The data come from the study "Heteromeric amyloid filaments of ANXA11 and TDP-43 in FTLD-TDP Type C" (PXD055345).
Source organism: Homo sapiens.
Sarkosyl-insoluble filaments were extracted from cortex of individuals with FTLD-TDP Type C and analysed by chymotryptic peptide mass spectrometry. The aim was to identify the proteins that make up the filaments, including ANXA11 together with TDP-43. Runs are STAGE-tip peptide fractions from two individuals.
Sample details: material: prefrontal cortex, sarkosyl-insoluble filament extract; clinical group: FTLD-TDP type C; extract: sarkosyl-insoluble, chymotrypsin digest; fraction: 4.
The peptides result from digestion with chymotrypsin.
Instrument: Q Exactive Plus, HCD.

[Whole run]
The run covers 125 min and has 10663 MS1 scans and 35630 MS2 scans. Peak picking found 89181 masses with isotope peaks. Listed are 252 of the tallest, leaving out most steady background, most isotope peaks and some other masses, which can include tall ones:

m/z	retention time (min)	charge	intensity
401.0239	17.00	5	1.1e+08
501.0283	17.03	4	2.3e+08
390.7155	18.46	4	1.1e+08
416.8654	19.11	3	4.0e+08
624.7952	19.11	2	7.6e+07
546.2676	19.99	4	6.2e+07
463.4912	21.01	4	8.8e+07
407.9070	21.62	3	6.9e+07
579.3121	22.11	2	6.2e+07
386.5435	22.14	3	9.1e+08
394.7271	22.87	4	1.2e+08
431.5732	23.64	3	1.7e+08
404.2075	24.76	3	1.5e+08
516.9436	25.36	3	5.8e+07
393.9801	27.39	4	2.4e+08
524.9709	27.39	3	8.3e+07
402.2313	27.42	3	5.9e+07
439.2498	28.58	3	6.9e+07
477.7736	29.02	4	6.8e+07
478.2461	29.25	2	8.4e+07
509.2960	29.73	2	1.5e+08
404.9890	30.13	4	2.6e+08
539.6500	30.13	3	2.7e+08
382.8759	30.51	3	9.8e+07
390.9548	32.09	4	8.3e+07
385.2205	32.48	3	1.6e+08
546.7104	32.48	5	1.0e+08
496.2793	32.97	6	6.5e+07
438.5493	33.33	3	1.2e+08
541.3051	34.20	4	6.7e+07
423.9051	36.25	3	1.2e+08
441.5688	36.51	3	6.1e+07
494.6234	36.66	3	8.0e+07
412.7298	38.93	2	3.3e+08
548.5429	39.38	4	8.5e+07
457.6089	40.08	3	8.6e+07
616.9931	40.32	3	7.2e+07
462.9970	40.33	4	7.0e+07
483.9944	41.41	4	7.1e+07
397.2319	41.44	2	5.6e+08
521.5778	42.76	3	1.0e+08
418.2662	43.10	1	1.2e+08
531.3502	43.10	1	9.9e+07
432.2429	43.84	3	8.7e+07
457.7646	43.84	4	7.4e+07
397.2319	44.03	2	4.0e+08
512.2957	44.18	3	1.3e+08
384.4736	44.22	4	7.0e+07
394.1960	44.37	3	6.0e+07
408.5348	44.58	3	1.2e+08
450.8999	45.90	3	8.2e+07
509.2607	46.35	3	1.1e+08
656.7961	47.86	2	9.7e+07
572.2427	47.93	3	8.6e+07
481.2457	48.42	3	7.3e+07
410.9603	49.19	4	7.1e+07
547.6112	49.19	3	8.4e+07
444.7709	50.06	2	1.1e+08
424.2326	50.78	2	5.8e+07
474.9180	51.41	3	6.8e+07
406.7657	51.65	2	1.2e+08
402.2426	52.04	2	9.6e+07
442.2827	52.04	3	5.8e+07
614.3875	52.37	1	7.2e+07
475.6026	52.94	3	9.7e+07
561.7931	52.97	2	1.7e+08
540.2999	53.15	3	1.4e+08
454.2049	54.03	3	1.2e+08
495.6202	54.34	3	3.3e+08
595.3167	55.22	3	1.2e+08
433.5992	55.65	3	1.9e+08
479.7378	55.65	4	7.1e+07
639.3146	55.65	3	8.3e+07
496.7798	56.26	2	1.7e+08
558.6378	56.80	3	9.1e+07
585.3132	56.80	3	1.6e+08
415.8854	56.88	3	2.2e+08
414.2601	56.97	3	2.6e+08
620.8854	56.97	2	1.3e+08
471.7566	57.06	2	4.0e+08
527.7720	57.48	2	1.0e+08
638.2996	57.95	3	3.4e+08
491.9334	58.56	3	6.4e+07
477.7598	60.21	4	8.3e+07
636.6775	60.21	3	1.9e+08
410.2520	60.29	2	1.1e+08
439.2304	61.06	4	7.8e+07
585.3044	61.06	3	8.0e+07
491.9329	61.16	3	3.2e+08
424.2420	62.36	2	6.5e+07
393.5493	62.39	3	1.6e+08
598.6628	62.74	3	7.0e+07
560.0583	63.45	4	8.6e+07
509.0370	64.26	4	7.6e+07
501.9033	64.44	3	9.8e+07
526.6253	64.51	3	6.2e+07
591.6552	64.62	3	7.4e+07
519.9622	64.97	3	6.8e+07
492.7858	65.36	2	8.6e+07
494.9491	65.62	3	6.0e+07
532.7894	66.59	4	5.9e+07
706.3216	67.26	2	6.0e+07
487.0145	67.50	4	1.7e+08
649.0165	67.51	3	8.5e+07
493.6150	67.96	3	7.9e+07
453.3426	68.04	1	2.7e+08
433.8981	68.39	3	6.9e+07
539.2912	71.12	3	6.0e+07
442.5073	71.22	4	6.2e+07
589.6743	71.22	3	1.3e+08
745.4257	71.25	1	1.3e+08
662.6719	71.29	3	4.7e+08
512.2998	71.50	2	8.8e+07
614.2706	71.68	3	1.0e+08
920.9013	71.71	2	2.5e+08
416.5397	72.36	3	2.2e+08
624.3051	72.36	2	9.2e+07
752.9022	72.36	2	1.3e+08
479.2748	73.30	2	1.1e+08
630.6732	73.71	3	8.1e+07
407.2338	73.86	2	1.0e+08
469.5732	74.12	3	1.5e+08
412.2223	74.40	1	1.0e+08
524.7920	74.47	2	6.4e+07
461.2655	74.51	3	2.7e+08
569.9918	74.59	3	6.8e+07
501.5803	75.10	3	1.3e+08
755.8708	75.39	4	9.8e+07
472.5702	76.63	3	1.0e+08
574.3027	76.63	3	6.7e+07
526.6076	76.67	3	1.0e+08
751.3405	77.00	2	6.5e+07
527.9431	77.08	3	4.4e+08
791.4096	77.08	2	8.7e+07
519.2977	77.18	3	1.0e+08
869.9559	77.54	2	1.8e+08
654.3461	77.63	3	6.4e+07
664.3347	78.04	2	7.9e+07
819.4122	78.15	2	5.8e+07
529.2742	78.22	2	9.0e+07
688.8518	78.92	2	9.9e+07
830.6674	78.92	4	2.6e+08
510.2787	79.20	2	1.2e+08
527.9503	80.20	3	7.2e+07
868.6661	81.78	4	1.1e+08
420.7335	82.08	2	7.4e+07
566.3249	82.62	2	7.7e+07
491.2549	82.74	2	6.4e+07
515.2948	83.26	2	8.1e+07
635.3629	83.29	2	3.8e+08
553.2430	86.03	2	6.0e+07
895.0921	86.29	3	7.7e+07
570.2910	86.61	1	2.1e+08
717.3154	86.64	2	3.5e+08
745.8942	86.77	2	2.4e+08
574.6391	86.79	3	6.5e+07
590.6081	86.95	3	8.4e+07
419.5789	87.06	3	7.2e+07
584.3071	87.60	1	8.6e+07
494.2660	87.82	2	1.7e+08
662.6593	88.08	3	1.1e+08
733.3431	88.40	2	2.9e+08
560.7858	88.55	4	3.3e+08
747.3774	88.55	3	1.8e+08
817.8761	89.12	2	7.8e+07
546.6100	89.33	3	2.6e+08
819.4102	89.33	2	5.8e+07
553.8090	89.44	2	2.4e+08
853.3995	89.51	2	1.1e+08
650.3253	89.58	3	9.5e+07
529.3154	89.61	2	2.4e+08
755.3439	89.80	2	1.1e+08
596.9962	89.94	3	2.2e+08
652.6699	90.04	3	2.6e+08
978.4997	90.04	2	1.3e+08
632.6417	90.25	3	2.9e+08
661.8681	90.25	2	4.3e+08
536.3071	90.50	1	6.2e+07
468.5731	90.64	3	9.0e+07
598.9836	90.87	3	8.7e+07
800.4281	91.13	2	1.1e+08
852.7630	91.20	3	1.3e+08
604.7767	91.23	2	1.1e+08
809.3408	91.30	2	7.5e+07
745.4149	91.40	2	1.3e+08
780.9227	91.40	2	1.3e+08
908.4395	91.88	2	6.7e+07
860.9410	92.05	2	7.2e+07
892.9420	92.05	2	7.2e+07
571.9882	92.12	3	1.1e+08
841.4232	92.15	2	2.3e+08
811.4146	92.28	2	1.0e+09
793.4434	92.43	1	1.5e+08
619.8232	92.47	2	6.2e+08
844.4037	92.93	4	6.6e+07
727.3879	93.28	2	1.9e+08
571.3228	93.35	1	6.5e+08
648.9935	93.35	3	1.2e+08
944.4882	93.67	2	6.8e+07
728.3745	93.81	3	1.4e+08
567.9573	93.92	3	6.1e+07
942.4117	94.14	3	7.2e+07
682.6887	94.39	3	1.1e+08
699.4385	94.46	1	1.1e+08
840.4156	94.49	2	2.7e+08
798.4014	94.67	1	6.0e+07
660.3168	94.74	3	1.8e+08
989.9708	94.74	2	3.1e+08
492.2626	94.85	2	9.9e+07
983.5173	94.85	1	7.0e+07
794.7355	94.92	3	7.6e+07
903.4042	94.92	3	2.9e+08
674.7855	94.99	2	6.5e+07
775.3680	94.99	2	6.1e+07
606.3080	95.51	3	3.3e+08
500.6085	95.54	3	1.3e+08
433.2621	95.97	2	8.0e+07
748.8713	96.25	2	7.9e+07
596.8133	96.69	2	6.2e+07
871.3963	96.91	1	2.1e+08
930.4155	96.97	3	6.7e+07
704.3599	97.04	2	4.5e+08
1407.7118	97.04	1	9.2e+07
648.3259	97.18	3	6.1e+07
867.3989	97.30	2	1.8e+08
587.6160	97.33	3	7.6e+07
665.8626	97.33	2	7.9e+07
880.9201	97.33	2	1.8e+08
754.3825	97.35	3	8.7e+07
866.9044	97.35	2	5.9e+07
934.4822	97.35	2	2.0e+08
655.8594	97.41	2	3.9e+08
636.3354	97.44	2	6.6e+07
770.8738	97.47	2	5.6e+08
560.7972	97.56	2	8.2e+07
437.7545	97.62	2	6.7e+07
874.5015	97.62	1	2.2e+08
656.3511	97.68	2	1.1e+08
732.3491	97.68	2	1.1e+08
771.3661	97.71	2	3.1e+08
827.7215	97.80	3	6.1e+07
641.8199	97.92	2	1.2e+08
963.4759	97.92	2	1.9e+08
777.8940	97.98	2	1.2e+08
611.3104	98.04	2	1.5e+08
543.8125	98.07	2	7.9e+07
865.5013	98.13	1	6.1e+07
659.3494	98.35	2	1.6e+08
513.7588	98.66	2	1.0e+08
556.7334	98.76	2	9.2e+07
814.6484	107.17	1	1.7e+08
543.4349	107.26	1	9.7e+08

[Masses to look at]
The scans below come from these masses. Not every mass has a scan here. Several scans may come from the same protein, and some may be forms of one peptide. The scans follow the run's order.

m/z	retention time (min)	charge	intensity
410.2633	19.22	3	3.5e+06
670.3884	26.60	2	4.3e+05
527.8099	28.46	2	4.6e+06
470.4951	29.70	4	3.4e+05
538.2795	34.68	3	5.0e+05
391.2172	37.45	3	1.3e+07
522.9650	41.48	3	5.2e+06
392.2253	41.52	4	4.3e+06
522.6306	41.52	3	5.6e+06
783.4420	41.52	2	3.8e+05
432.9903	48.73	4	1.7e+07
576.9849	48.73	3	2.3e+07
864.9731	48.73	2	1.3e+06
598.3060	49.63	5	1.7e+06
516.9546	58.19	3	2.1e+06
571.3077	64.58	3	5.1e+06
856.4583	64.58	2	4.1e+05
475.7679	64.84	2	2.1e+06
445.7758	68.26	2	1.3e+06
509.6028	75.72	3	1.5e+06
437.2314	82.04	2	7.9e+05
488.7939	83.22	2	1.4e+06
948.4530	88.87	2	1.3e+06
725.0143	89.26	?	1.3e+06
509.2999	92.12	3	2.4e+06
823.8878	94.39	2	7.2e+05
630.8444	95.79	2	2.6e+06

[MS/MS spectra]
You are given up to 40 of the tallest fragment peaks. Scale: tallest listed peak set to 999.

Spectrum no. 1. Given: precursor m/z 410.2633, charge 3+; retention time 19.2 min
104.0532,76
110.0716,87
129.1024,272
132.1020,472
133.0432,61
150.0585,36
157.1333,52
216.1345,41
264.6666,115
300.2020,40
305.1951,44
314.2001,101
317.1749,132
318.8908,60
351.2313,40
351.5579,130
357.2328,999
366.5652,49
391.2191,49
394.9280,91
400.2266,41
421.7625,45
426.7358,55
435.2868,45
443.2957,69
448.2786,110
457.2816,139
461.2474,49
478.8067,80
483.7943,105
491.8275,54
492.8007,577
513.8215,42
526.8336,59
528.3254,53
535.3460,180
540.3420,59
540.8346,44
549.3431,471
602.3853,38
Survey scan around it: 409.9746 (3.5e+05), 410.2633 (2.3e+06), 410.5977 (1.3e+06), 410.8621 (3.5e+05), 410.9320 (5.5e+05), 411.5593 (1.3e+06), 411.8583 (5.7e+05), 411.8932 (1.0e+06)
Explained peaks: 132.10 -> y1 | 602.39 -> y6 | 351.23 -> y7^2 | 400.23 -> b3 | 528.33 -> b4 | 264.67 -> b4^2 | 314.20 -> b5^2 | 421.76 -> b7^2 | 457.28 -> b8^2 | 492.80 -> b9^2 | 549.34 -> b10^2 | 305.20 -> b5-H2O^2 | 448.28 -> b8-H2O^2 | 483.79 -> b9-H2O^2 | 540.34 -> b10-H2O^2 | 540.83 -> b10-NH3^2 | 216.13 -> int. SK | 443.30 -> int. KKVS
Proposed peptides:
1) DRKKVSKAAIL: 99%

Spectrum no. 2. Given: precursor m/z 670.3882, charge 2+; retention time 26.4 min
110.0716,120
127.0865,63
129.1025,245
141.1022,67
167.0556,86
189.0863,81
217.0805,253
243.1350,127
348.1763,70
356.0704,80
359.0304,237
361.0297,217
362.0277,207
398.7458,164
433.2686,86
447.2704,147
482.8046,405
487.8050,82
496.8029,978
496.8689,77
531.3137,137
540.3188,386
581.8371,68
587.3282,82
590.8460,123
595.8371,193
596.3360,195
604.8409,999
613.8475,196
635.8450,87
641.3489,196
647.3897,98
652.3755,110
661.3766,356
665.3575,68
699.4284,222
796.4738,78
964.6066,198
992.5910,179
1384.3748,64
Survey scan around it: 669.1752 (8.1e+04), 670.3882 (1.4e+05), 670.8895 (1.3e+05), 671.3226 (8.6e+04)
Explained peaks: no ion series assigned
Proposed peptides: unknown

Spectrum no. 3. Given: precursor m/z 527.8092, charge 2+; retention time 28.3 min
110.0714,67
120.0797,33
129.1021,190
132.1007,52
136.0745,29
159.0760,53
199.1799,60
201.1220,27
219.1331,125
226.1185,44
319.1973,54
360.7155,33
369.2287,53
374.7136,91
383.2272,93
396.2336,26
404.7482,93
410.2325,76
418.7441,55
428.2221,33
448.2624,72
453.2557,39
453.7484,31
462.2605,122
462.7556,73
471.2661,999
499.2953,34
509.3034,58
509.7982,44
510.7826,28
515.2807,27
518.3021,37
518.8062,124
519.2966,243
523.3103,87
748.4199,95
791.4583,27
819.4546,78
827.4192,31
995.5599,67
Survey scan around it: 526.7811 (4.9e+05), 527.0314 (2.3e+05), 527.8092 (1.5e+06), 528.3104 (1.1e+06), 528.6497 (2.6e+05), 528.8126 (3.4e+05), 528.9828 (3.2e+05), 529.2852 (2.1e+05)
Explained peaks: 132.10 -> y1 | 219.13 -> y2 | 515.28 -> y5 | 319.20 -> b6^2 | 383.23 -> b7^2 | 418.74 -> b8^2 | 462.26 -> b9^2 | 201.12 -> y2-H2O | 523.31 -> b5-NH3 | 748.42 -> b7-NH3 | 374.71 -> b7-NH3^2 | 819.45 -> b8-NH3 | 410.23 -> b8-NH3^2 | 453.26 -> b9-H2O^2 | 453.75 -> b9-NH3^2 | 518.81 -> prec-H2O^2 | 519.30 -> prec-NH3^2
Proposed peptides:
1) RRLGGPQASL: 95%

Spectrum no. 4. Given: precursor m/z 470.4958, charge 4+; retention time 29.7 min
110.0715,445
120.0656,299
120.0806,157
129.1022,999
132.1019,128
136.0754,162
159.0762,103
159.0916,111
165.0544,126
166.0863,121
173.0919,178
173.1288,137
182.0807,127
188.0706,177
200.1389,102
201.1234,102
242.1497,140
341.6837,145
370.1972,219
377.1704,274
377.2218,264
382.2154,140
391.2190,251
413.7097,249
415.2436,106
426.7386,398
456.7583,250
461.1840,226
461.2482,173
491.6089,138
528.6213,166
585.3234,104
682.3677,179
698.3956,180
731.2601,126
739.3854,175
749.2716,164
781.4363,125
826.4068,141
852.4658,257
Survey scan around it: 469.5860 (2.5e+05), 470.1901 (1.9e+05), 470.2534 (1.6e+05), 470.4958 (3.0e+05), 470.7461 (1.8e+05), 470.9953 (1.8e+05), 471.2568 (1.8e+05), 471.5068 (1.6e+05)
Explained peaks: 132.10 -> y1 | 826.41 -> y16^2 | 461.25 -> b10^2 | 200.14 -> a2 | 110.07 -> immonium H
Proposed peptides:
1) QVHAGSAKAAVDAM[Oxidation]TRHL: 45%
2) another sequence or form: 55%

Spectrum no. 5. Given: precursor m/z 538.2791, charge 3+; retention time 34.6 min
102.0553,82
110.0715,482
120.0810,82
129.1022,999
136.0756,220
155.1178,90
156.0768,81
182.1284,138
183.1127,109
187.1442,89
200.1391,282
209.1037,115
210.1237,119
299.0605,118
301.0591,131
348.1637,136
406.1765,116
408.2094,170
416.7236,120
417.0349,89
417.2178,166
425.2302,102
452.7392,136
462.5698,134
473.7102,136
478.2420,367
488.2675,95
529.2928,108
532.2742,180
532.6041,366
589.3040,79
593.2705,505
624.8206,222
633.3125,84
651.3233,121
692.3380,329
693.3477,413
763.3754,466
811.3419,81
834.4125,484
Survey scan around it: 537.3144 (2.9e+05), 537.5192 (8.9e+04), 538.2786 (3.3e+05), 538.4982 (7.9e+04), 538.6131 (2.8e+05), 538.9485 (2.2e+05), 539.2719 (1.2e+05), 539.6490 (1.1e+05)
Explained peaks: 478.24 -> y4 | 593.27 -> y5 | 692.34 -> y6 | 763.38 -> y7 | 834.41 -> y8 | 589.30 -> y12^2 | 624.82 -> y13^2 | 693.35 -> y14^2 | 462.57 -> y14^3 | 651.32 -> b7 | 210.12 -> b2-H2O | 348.16 -> b3-NH3 | 633.31 -> b7-H2O | 416.72 -> b9-H2O^2 | 417.22 -> b9-NH3^2 | 452.74 -> b10-NH3^2 | 200.14 -> a2 | 532.27 -> prec-H2O^3 | 532.60 -> prec-NH3^3 | 209.10 -> int. HA | 110.07 -> immonium H
Proposed peptides:
1) QVHAGSAKAAVDAMTR: 99%

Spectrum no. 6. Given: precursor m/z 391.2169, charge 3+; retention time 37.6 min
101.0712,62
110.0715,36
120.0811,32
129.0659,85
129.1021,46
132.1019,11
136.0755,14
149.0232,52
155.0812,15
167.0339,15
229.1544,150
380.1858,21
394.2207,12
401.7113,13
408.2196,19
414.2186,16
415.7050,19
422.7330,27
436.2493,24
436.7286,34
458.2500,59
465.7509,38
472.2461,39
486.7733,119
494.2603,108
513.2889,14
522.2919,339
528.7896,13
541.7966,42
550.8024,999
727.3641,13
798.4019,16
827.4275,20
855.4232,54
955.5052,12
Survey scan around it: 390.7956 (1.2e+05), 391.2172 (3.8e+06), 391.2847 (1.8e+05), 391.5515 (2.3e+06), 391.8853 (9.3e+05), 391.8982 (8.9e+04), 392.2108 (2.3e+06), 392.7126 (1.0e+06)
Explained peaks: 132.10 -> y1 | 229.15 -> y2 | 436.25 -> y7^2 | 486.77 -> y8^2 | 522.29 -> y9^2 | 550.80 -> y10^2 | 129.07 -> b2 | 415.71 -> b8^2 | 472.25 -> b9^2 | 955.51 -> y8-NH3 | 513.29 -> y9-H2O^2 | 541.80 -> y10-H2O^2 | 101.07 -> a2
Proposed peptides:
1) AGATGRRC[Carbamidomethyl]LPL: 99%

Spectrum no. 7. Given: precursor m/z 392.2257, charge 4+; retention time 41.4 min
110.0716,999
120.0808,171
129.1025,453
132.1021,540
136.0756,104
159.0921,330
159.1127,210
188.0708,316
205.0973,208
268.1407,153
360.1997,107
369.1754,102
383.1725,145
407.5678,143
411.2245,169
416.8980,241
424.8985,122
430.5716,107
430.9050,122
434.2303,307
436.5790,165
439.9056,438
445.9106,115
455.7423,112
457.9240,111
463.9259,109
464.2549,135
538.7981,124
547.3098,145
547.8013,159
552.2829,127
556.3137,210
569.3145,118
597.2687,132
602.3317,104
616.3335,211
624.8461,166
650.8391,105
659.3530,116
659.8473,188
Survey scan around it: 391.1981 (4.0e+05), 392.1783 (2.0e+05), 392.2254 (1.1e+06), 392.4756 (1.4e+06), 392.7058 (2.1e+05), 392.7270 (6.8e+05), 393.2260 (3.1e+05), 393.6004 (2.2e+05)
Explained peaks: 132.10 -> y1 | 569.31 -> b5 | 464.25 -> b8^2 | 556.31 -> b10^2 | 624.85 -> b11^2 | 416.90 -> b11^3 | 445.91 -> b12^3 | 268.14 -> b2-NH3 | 552.28 -> b5-NH3 | 455.74 -> b8-NH3^2 | 547.31 -> b10-H2O^2 | 547.80 -> b10-NH3^2 | 616.33 -> b11-NH3^2 | 659.35 -> b12-H2O^2 | 659.85 -> b12-NH3^2 | 110.07 -> immonium H
Proposed peptides:
1) QRLGNKTEIAHSVL: 90%

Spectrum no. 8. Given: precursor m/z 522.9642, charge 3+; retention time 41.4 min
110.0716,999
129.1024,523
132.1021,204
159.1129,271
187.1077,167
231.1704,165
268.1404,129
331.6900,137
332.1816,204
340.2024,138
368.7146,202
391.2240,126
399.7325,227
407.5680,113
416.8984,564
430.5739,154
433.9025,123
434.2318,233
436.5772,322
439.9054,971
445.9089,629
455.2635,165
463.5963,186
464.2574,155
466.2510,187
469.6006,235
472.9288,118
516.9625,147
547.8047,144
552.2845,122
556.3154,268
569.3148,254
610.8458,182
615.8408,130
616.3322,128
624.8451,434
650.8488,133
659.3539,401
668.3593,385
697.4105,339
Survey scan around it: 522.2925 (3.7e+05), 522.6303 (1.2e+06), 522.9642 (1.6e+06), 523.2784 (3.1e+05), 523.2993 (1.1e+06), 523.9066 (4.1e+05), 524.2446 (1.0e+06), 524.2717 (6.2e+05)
Explained peaks: 132.10 -> y1 | 231.17 -> y2 | 569.31 -> b5 | 697.41 -> b6 | 399.73 -> b7^2 | 464.26 -> b8^2 | 556.32 -> b10^2 | 624.85 -> b11^2 | 668.36 -> b12^2 | 268.14 -> b2-NH3 | 552.28 -> b5-NH3 | 340.20 -> b6-H2O^2 | 391.22 -> b7-NH3^2 | 547.80 -> b10-NH3^2 | 615.84 -> b11-H2O^2 | 616.33 -> b11-NH3^2 | 659.35 -> b12-H2O^2 | 159.11 -> int. SV-CO | 187.11 -> int. SV | 110.07 -> immonium H
Proposed peptides:
1) QRLGNKTEIAHSVL via the M+1 peak: 99%

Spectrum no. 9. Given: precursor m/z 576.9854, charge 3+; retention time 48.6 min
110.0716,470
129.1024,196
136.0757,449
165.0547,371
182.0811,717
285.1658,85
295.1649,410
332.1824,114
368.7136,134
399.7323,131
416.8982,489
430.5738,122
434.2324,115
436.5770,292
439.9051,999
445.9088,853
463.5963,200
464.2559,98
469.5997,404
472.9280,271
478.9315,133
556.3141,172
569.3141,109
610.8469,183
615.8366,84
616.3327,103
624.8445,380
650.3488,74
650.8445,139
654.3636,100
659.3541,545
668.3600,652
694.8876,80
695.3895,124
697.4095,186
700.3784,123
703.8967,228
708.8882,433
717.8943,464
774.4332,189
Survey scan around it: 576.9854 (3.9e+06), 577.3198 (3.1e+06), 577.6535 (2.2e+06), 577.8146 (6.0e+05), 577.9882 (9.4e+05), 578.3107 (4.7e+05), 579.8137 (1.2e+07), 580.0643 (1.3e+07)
Compared with scan 7, this peptide measures about 163.06 Da heavier. The peaks in common include that scan's b5, b8^2, b10^2 and b11^2. Shifted by that mass: scan 7's y1 to 295.16 (y2 here).
Explained peaks: 182.08 -> y1 | 295.16 -> y2 | 285.17 -> b2 | 569.31 -> b5 | 697.41 -> b6 | 399.73 -> b7^2 | 464.26 -> b8^2 | 556.31 -> b10^2 | 624.84 -> b11^2 | 668.36 -> b12^2 | 717.89 -> b13^2 | 774.43 -> b14^2 | 615.84 -> b11-H2O^2 | 616.33 -> b11-NH3^2 | 659.35 -> b12-H2O^2 | 708.89 -> b13-H2O^2 | 110.07 -> immonium H | 136.08 -> immonium Y
Proposed peptides:
1) QRLGNKTEIAHSVLY: 99%

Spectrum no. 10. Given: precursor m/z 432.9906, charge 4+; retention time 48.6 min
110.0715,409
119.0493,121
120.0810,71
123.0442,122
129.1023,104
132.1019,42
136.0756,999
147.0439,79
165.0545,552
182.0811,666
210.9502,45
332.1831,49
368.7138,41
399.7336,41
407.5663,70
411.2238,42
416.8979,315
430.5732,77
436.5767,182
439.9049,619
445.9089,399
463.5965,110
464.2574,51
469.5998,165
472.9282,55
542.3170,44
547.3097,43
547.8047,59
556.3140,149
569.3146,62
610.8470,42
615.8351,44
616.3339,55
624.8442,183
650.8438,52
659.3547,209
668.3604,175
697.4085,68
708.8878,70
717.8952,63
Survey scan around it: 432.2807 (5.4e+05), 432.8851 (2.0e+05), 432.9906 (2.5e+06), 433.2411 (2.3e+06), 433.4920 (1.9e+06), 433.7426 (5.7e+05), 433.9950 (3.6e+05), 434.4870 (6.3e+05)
Same neutral mass as scan 9, in a different charge state and at about the same time. Recurring here: scan 9's b6, b7^2, b8^2, b10^2, b11^2, b12^2, b13^2 and y1.
Explained peaks: 182.08 -> y1 | 569.31 -> b5 | 697.41 -> b6 | 399.73 -> b7^2 | 464.26 -> b8^2 | 556.31 -> b10^2 | 624.84 -> b11^2 | 416.90 -> b11^3 | 668.36 -> b12^2 | 445.91 -> b12^3 | 717.90 -> b13^2 | 547.31 -> b10-H2O^2 | 547.80 -> b10-NH3^2 | 615.84 -> b11-H2O^2 | 616.33 -> b11-NH3^2 | 659.35 -> b12-H2O^2 | 708.89 -> b13-H2O^2 | 110.07 -> immonium H | 136.08 -> immonium Y
Proposed peptides:
1) QRLGNKTEIAHSVLY: 99%

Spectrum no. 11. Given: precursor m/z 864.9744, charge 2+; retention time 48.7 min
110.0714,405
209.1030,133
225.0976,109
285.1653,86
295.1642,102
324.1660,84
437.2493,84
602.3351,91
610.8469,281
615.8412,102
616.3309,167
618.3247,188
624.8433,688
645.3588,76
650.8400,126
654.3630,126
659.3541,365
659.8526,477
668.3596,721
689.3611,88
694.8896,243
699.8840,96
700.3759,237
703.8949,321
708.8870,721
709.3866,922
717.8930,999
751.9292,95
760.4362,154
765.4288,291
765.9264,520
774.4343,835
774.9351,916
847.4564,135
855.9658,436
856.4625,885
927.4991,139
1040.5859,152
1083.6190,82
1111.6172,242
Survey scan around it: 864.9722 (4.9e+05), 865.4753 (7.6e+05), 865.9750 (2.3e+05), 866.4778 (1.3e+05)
The same neutral mass as scan 9, in a different charge state and at about the same time. Recurring here: scan 9's b2, b11^2, b12^2, b13^2, b14^2 and y2.
Explained peaks: 295.16 -> y2 | 618.32 -> y5 | 689.36 -> y6 | 285.17 -> b2 | 927.50 -> b8 | 1040.59 -> b9 | 1111.62 -> b10 | 624.84 -> b11^2 | 668.36 -> b12^2 | 717.89 -> b13^2 | 774.43 -> b14^2 | 615.84 -> b11-H2O^2 | 616.33 -> b11-NH3^2 | 659.35 -> b12-H2O^2 | 708.89 -> b13-H2O^2 | 709.39 -> b13-NH3^2 | 765.43 -> b14-H2O^2 | 765.93 -> b14-NH3^2 | 1083.62 -> a10 | 855.97 -> prec-H2O^2 | 856.46 -> prec-NH3^2 | 209.10 -> int. AH | 225.10 -> int. HS | 324.17 -> int. HSV | 437.25 -> int. HSVL | 110.07 -> immonium H | 659.85 -> b12-H2O^2 isotope | 774.94 -> b14^2 isotope
Proposed peptides:
1) QRLGNKTEIAHSVLY: 99%

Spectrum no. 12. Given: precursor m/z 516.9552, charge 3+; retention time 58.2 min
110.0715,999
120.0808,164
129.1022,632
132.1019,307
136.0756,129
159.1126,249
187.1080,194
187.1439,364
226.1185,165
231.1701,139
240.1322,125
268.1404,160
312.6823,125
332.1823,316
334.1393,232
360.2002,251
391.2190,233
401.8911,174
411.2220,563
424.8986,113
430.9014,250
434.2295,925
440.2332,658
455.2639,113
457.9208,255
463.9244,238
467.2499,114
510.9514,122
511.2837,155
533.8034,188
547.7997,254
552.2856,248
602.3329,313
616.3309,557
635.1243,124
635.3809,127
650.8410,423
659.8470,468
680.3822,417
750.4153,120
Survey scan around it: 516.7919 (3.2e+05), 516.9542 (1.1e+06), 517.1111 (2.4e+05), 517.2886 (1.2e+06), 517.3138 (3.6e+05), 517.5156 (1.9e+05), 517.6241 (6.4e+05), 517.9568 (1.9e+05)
Against scan 7, the neutral mass is about 17.03 Da lighter. The peaks in common include that scan's y1. Moved by the same mass, divided by the ion's charge: scan 7's b5 to 552.29, b10^2 to 547.80, b11^2 to 616.33.
Explained peaks: 132.10 -> y1 | 231.17 -> y2 | 455.26 -> y4 | 268.14 -> b2 | 552.29 -> b5 | 680.38 -> b6 | 391.22 -> b7^2 | 547.80 -> b10^2 | 616.33 -> b11^2 | 659.85 -> b12^2 | 750.42 -> y7-H2O | 332.18 -> b6-NH3^2 | 650.84 -> b12-H2O^2 | 510.95 -> prec-H2O^3 | 511.28 -> prec-NH3^3 | 159.11 -> int. SV-CO | 187.11 -> int. SV | 110.07 -> immonium H
Proposed peptides:
1) [Gln->pyro-Glu]-QRLGNKTEIAHSVL: 99%

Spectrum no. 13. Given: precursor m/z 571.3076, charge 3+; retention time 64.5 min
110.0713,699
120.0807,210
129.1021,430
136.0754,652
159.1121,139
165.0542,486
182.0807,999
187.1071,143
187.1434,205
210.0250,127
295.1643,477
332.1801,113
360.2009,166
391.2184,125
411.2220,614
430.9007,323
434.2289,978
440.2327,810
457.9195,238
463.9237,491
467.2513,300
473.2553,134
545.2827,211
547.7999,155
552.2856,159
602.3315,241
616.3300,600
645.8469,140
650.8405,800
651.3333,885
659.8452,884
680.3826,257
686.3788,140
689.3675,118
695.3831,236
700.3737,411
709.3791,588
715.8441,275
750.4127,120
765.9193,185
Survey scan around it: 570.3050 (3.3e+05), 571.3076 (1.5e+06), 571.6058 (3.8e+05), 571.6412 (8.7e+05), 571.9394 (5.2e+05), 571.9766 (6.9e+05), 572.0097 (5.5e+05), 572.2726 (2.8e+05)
Relative to scan 10, this peptide measures about 17.03 Da lighter. Shared peaks include that scan's y1. Moved by the same mass, divided by the ion's charge: that scan's b5 to 552.29, b6 to 680.38, b7^2 to 391.22, b10^2 to 547.80, b11^2 to 616.33.
Explained peaks: 182.08 -> y1 | 295.16 -> y2 | 552.29 -> b5 | 680.38 -> b6 | 391.22 -> b7^2 | 547.80 -> b10^2 | 616.33 -> b11^2 | 659.85 -> b12^2 | 709.38 -> b13^2 | 765.92 -> b14^2 | 332.18 -> b6-NH3^2 | 650.84 -> b12-H2O^2 | 651.33 -> b12-NH3^2 | 700.37 -> b13-H2O^2 | 159.11 -> int. SV-CO | 187.11 -> int. SV | 110.07 -> immonium H | 136.08 -> immonium Y
Proposed peptides:
1) [Gln->pyro-Glu]-QRLGNKTEIAHSVLY: 99%

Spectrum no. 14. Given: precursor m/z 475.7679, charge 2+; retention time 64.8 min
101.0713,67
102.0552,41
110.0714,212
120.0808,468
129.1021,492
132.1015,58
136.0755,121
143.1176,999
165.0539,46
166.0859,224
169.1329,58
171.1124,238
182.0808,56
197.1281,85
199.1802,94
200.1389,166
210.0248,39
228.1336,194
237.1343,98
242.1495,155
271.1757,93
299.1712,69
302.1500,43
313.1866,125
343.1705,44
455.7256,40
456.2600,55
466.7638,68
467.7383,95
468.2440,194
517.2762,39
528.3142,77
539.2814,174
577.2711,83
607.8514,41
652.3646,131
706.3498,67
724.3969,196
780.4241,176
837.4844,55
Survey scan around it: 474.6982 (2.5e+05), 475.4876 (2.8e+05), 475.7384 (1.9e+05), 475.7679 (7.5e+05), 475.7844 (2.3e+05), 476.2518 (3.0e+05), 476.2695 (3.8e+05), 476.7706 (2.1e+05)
Explained peaks: 166.09 -> y1 | 468.24 -> y4 | 539.28 -> y5 | 652.36 -> y6 | 780.42 -> y8 | 171.11 -> b2 | 228.13 -> b3 | 299.17 -> b4 | 143.12 -> a2 | 200.14 -> a3 | 271.18 -> a4 | 466.76 -> prec-H2O^2 | 242.15 -> int. IGA | 313.19 -> int. GALA | 120.08 -> immonium F
Proposed peptides:
1) GIGALAKSSF: 99%

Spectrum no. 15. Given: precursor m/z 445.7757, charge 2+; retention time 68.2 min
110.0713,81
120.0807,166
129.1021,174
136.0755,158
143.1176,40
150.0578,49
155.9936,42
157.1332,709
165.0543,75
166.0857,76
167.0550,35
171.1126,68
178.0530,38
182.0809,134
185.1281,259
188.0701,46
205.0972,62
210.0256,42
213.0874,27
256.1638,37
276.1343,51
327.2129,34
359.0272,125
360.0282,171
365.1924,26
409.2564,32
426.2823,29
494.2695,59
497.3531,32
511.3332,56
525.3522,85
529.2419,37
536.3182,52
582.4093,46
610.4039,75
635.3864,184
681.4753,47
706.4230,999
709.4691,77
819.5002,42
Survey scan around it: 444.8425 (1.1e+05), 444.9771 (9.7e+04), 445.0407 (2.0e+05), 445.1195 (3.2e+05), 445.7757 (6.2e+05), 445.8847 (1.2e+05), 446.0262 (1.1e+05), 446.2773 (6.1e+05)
Explained peaks: 182.08 -> y1 | 536.32 -> y4 | 635.39 -> y5 | 706.42 -> y6 | 819.50 -> y7 | 185.13 -> b2 | 256.16 -> b3 | 511.33 -> b5 | 610.40 -> b6 | 709.47 -> b7 | 157.13 -> a2 | 582.41 -> a6 | 681.48 -> a7 | 143.12 -> int. AV-CO | 171.11 -> int. AV | 327.21 -> int. AVR | 426.28 -> int. AVRV | 136.08 -> immonium Y
Proposed peptides:
1) ALAVRVVY: 99%

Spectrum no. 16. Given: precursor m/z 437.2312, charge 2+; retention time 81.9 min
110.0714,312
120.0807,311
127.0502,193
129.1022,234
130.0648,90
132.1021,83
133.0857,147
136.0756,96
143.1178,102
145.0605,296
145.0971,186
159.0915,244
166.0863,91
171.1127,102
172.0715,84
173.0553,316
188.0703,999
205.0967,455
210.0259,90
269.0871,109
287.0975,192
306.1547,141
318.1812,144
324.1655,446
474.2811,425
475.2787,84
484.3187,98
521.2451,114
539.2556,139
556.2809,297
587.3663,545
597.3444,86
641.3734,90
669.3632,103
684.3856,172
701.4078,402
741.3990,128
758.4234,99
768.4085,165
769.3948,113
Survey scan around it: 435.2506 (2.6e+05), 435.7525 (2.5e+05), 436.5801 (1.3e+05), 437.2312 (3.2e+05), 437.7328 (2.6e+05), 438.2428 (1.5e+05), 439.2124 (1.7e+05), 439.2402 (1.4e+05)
Explained peaks: 205.10 -> y1 | 318.18 -> y2 | 474.28 -> y3 | 587.37 -> y4 | 701.41 -> y5 | 758.42 -> y6 | 173.06 -> b2 | 287.10 -> b3 | 556.28 -> b5 | 669.36 -> b6 | 684.39 -> y5-NH3 | 741.40 -> y6-NH3 | 269.09 -> b3-H2O | 539.26 -> b5-NH3 | 145.06 -> a2 | 641.37 -> a6 | 172.07 -> int. GN | 159.09 -> immonium W
Proposed peptides:
1) DGNLRLW: 99%

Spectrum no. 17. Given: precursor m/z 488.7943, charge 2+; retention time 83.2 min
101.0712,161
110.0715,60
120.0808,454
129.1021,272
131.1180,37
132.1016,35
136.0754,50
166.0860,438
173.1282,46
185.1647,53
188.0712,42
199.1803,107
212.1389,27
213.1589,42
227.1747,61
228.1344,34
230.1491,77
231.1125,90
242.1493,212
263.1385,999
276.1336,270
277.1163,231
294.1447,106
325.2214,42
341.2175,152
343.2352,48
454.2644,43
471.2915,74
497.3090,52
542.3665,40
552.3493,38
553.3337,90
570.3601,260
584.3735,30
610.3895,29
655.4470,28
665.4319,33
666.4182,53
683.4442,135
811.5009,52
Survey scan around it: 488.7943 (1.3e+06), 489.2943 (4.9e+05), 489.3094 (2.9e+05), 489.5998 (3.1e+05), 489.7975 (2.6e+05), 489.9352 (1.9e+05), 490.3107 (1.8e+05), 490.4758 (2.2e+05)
Explained peaks: 166.09 -> y1 | 294.14 -> y2 | 230.15 -> b2 | 343.24 -> b3 | 471.29 -> b4 | 570.36 -> b5 | 683.44 -> b6 | 811.50 -> b7 | 276.13 -> y2-H2O | 277.12 -> y2-NH3 | 212.14 -> b2-H2O | 325.22 -> b3-H2O | 454.26 -> b4-NH3 | 552.35 -> b5-H2O | 553.33 -> b5-NH3 | 665.43 -> b6-H2O | 666.42 -> b6-NH3 | 542.37 -> a5 | 655.45 -> a6 | 185.16 -> int. VI-CO | 213.16 -> int. VI | 228.13 -> int. QV | 242.15 -> int. LQ | 341.22 -> int. LQV | 101.07 -> immonium Q | 120.08 -> immonium F
Proposed peptides:
1) TKLQVIQF: 90%
2) KTLAVGIQF: 10%

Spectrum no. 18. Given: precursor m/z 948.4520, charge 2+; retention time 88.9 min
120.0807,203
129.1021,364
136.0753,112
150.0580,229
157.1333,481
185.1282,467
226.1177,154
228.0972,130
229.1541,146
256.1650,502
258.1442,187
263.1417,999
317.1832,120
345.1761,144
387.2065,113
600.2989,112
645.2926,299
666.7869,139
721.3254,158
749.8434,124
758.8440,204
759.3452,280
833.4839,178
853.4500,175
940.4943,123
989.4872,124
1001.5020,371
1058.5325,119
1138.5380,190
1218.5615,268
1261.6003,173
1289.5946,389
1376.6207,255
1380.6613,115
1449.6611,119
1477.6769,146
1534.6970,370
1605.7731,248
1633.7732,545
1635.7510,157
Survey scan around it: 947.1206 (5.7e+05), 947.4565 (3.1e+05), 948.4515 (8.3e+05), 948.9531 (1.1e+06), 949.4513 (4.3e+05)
Explained peaks: 150.06 -> y1 | 263.14 -> y2 | 1138.54 -> y11 | 1380.66 -> y13 | 185.13 -> b2 | 256.17 -> b3 | 387.21 -> b4 | 645.29 -> b6 | 1001.50 -> b9 | 1058.53 -> b10 | 1218.56 -> b11 | 1289.59 -> b12 | 1376.62 -> b13 | 1477.68 -> b14 | 1534.70 -> b15 | 1633.77 -> b16 | 758.84 -> b15-H2O^2 | 759.35 -> b15-NH3^2 | 157.13 -> a2 | 1261.60 -> a12 | 1605.77 -> a16 | 258.14 -> int. TGV | 345.18 -> int. STGV
Proposed peptides:
1) AIAMEEISRGC[Carbamidomethyl]ASTGVIM: 99%

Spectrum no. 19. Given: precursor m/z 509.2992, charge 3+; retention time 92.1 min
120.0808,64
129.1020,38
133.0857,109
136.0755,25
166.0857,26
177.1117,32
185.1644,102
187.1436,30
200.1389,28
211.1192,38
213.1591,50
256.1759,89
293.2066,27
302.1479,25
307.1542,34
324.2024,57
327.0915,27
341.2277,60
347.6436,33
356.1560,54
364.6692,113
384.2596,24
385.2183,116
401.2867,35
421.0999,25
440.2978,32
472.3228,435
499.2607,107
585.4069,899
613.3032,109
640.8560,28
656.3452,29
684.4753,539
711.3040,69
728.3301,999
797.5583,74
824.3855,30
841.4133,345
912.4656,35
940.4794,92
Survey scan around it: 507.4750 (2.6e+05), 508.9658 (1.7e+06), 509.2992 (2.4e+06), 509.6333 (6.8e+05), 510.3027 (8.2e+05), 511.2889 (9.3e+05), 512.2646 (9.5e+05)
Explained peaks: 401.29 -> y3 | 472.32 -> y4 | 585.41 -> y5 | 293.21 -> y5^2 | 684.48 -> y6 | 797.56 -> y7 | 256.18 -> b2 | 385.22 -> b3 | 499.26 -> b4 | 613.30 -> b5 | 307.15 -> b5^2 | 728.33 -> b6 | 364.67 -> b6^2 | 841.41 -> b7 | 940.48 -> b8 | 640.86 -> b11^2 | 384.26 -> y3-NH3 | 120.08 -> b2-NH3^2 | 711.30 -> b6-NH3 | 356.16 -> b6-NH3^2 | 824.39 -> b7-NH3 | 185.16 -> int. LV-CO | 213.16 -> int. LV | 341.23 -> int. IAR | 440.30 -> int. VIAR
Proposed peptides:
1) RVENNDLVIARIL via the M+1 peak: 99%

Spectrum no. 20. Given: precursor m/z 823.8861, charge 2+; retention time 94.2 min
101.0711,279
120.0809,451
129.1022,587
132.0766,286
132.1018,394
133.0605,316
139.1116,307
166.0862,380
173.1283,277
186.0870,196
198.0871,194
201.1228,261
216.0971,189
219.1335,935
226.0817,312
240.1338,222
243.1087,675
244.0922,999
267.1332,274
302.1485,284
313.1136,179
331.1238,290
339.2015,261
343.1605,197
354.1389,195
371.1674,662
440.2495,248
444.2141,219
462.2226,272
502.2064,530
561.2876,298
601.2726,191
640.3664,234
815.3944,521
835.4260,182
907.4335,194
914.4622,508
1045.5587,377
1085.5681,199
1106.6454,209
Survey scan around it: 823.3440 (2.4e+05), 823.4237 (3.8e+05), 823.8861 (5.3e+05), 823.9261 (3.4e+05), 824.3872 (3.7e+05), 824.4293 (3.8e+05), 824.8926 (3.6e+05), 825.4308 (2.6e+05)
Explained peaks: 166.09 -> y1 | 267.13 -> y2 | 186.09 -> b2 | 907.43 -> b8 | 120.08 -> immonium F
Proposed peptides:
1) NAFKTVMDIDTSGTF: 75%
2) another sequence or form: 25%

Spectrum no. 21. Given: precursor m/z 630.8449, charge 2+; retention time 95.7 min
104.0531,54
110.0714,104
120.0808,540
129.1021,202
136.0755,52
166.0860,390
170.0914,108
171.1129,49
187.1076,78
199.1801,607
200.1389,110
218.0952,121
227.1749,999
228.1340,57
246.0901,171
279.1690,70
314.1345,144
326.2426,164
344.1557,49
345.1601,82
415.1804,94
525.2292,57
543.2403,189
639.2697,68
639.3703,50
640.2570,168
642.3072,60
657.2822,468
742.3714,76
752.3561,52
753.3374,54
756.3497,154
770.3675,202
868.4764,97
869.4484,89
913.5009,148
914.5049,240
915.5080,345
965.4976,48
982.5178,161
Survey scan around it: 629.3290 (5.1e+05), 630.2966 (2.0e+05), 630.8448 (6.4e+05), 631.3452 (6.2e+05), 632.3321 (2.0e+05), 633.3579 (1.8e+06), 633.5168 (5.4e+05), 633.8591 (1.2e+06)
Explained peaks: 166.09 -> y1 | 279.17 -> y2 | 543.24 -> b5 | 642.31 -> b6 | 770.37 -> b7 | 982.52 -> b9 | 525.23 -> b5-H2O | 752.36 -> b7-H2O | 753.34 -> b7-NH3 | 965.50 -> b9-NH3 | 742.37 -> a7 | 326.24 -> int. LVL | 120.08 -> immonium F
Proposed peptides:
1) SQTPEVQLVLF: 95%

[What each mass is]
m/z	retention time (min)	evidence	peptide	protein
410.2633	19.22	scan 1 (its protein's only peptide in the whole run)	DRKKVSKAAIL	SCD (rests on one peptide)
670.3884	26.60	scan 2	unknown	-
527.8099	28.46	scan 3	RRLGGPQASL	DECR2
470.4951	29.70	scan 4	QVHAGSAKAAVDAM[Oxidation]TRHL (only a guess)	DECR2, if the peptide is right
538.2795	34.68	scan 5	QVHAGSAKAAVDAMTR	DECR2
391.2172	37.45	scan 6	AGATGRRC[Carbamidomethyl]LPL	DECR2
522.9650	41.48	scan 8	QRLGNKTEIAHSVL via the M+1 peak	DECR2
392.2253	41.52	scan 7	QRLGNKTEIAHSVL	DECR2
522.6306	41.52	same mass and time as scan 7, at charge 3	QRLGNKTEIAHSVL	DECR2
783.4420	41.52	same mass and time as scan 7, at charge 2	QRLGNKTEIAHSVL	DECR2
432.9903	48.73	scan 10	QRLGNKTEIAHSVLY	DECR2
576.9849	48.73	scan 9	QRLGNKTEIAHSVLY	DECR2
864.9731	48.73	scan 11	QRLGNKTEIAHSVLY	DECR2
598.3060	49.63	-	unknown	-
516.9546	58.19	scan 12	[Gln->pyro-Glu]-QRLGNKTEIAHSVL	DECR2
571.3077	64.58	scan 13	[Gln->pyro-Glu]-QRLGNKTEIAHSVLY	DECR2
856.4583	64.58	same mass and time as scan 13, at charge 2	[Gln->pyro-Glu]-QRLGNKTEIAHSVLY	DECR2
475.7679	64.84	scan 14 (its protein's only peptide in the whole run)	GIGALAKSSF	FAM131B (rests on one peptide)
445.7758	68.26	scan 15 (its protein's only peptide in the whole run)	ALAVRVVY	SELENOW (rests on one peptide)
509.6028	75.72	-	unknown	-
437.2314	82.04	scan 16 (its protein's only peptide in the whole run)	DGNLRLW	DCAF11 (rests on one peptide)
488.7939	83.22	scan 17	TKLQVIQF	ACADS
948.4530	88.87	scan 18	AIAMEEISRGC[Carbamidomethyl]ASTGVIM	ACADS
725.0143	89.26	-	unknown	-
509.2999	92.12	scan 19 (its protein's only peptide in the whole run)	RVENNDLVIARIL via the M+1 peak	PALS2 (rests on one peptide)
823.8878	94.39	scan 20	NAFKTVMDIDTSGTF (uncertain)	DECR2, if the peptide is right
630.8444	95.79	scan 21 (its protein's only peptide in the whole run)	SQTPEVQLVLF	OR4M2 (or a close relative) (rests on one peptide)

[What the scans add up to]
- Scans 3, 5, 6, 7, 8, 9, 10, 11, 12 and 13: 5 peptides of Peroxisomal 2,4-dienoyl-CoA reductase [(3E)-enoyl-CoA-producing] (DECR2, Q9NUI1). These scans cover residues 73-83, 175-190, 218-227 and 237-251 of its 292 residues. Scans 4 and 20 may belong here too.
- Scans 17 and 18: 2 peptides of Short-chain specific acyl-CoA dehydrogenase, mitochondrial (ACADS, P16219). These scans cover residues 99-116 and 305-312 of its 412 residues.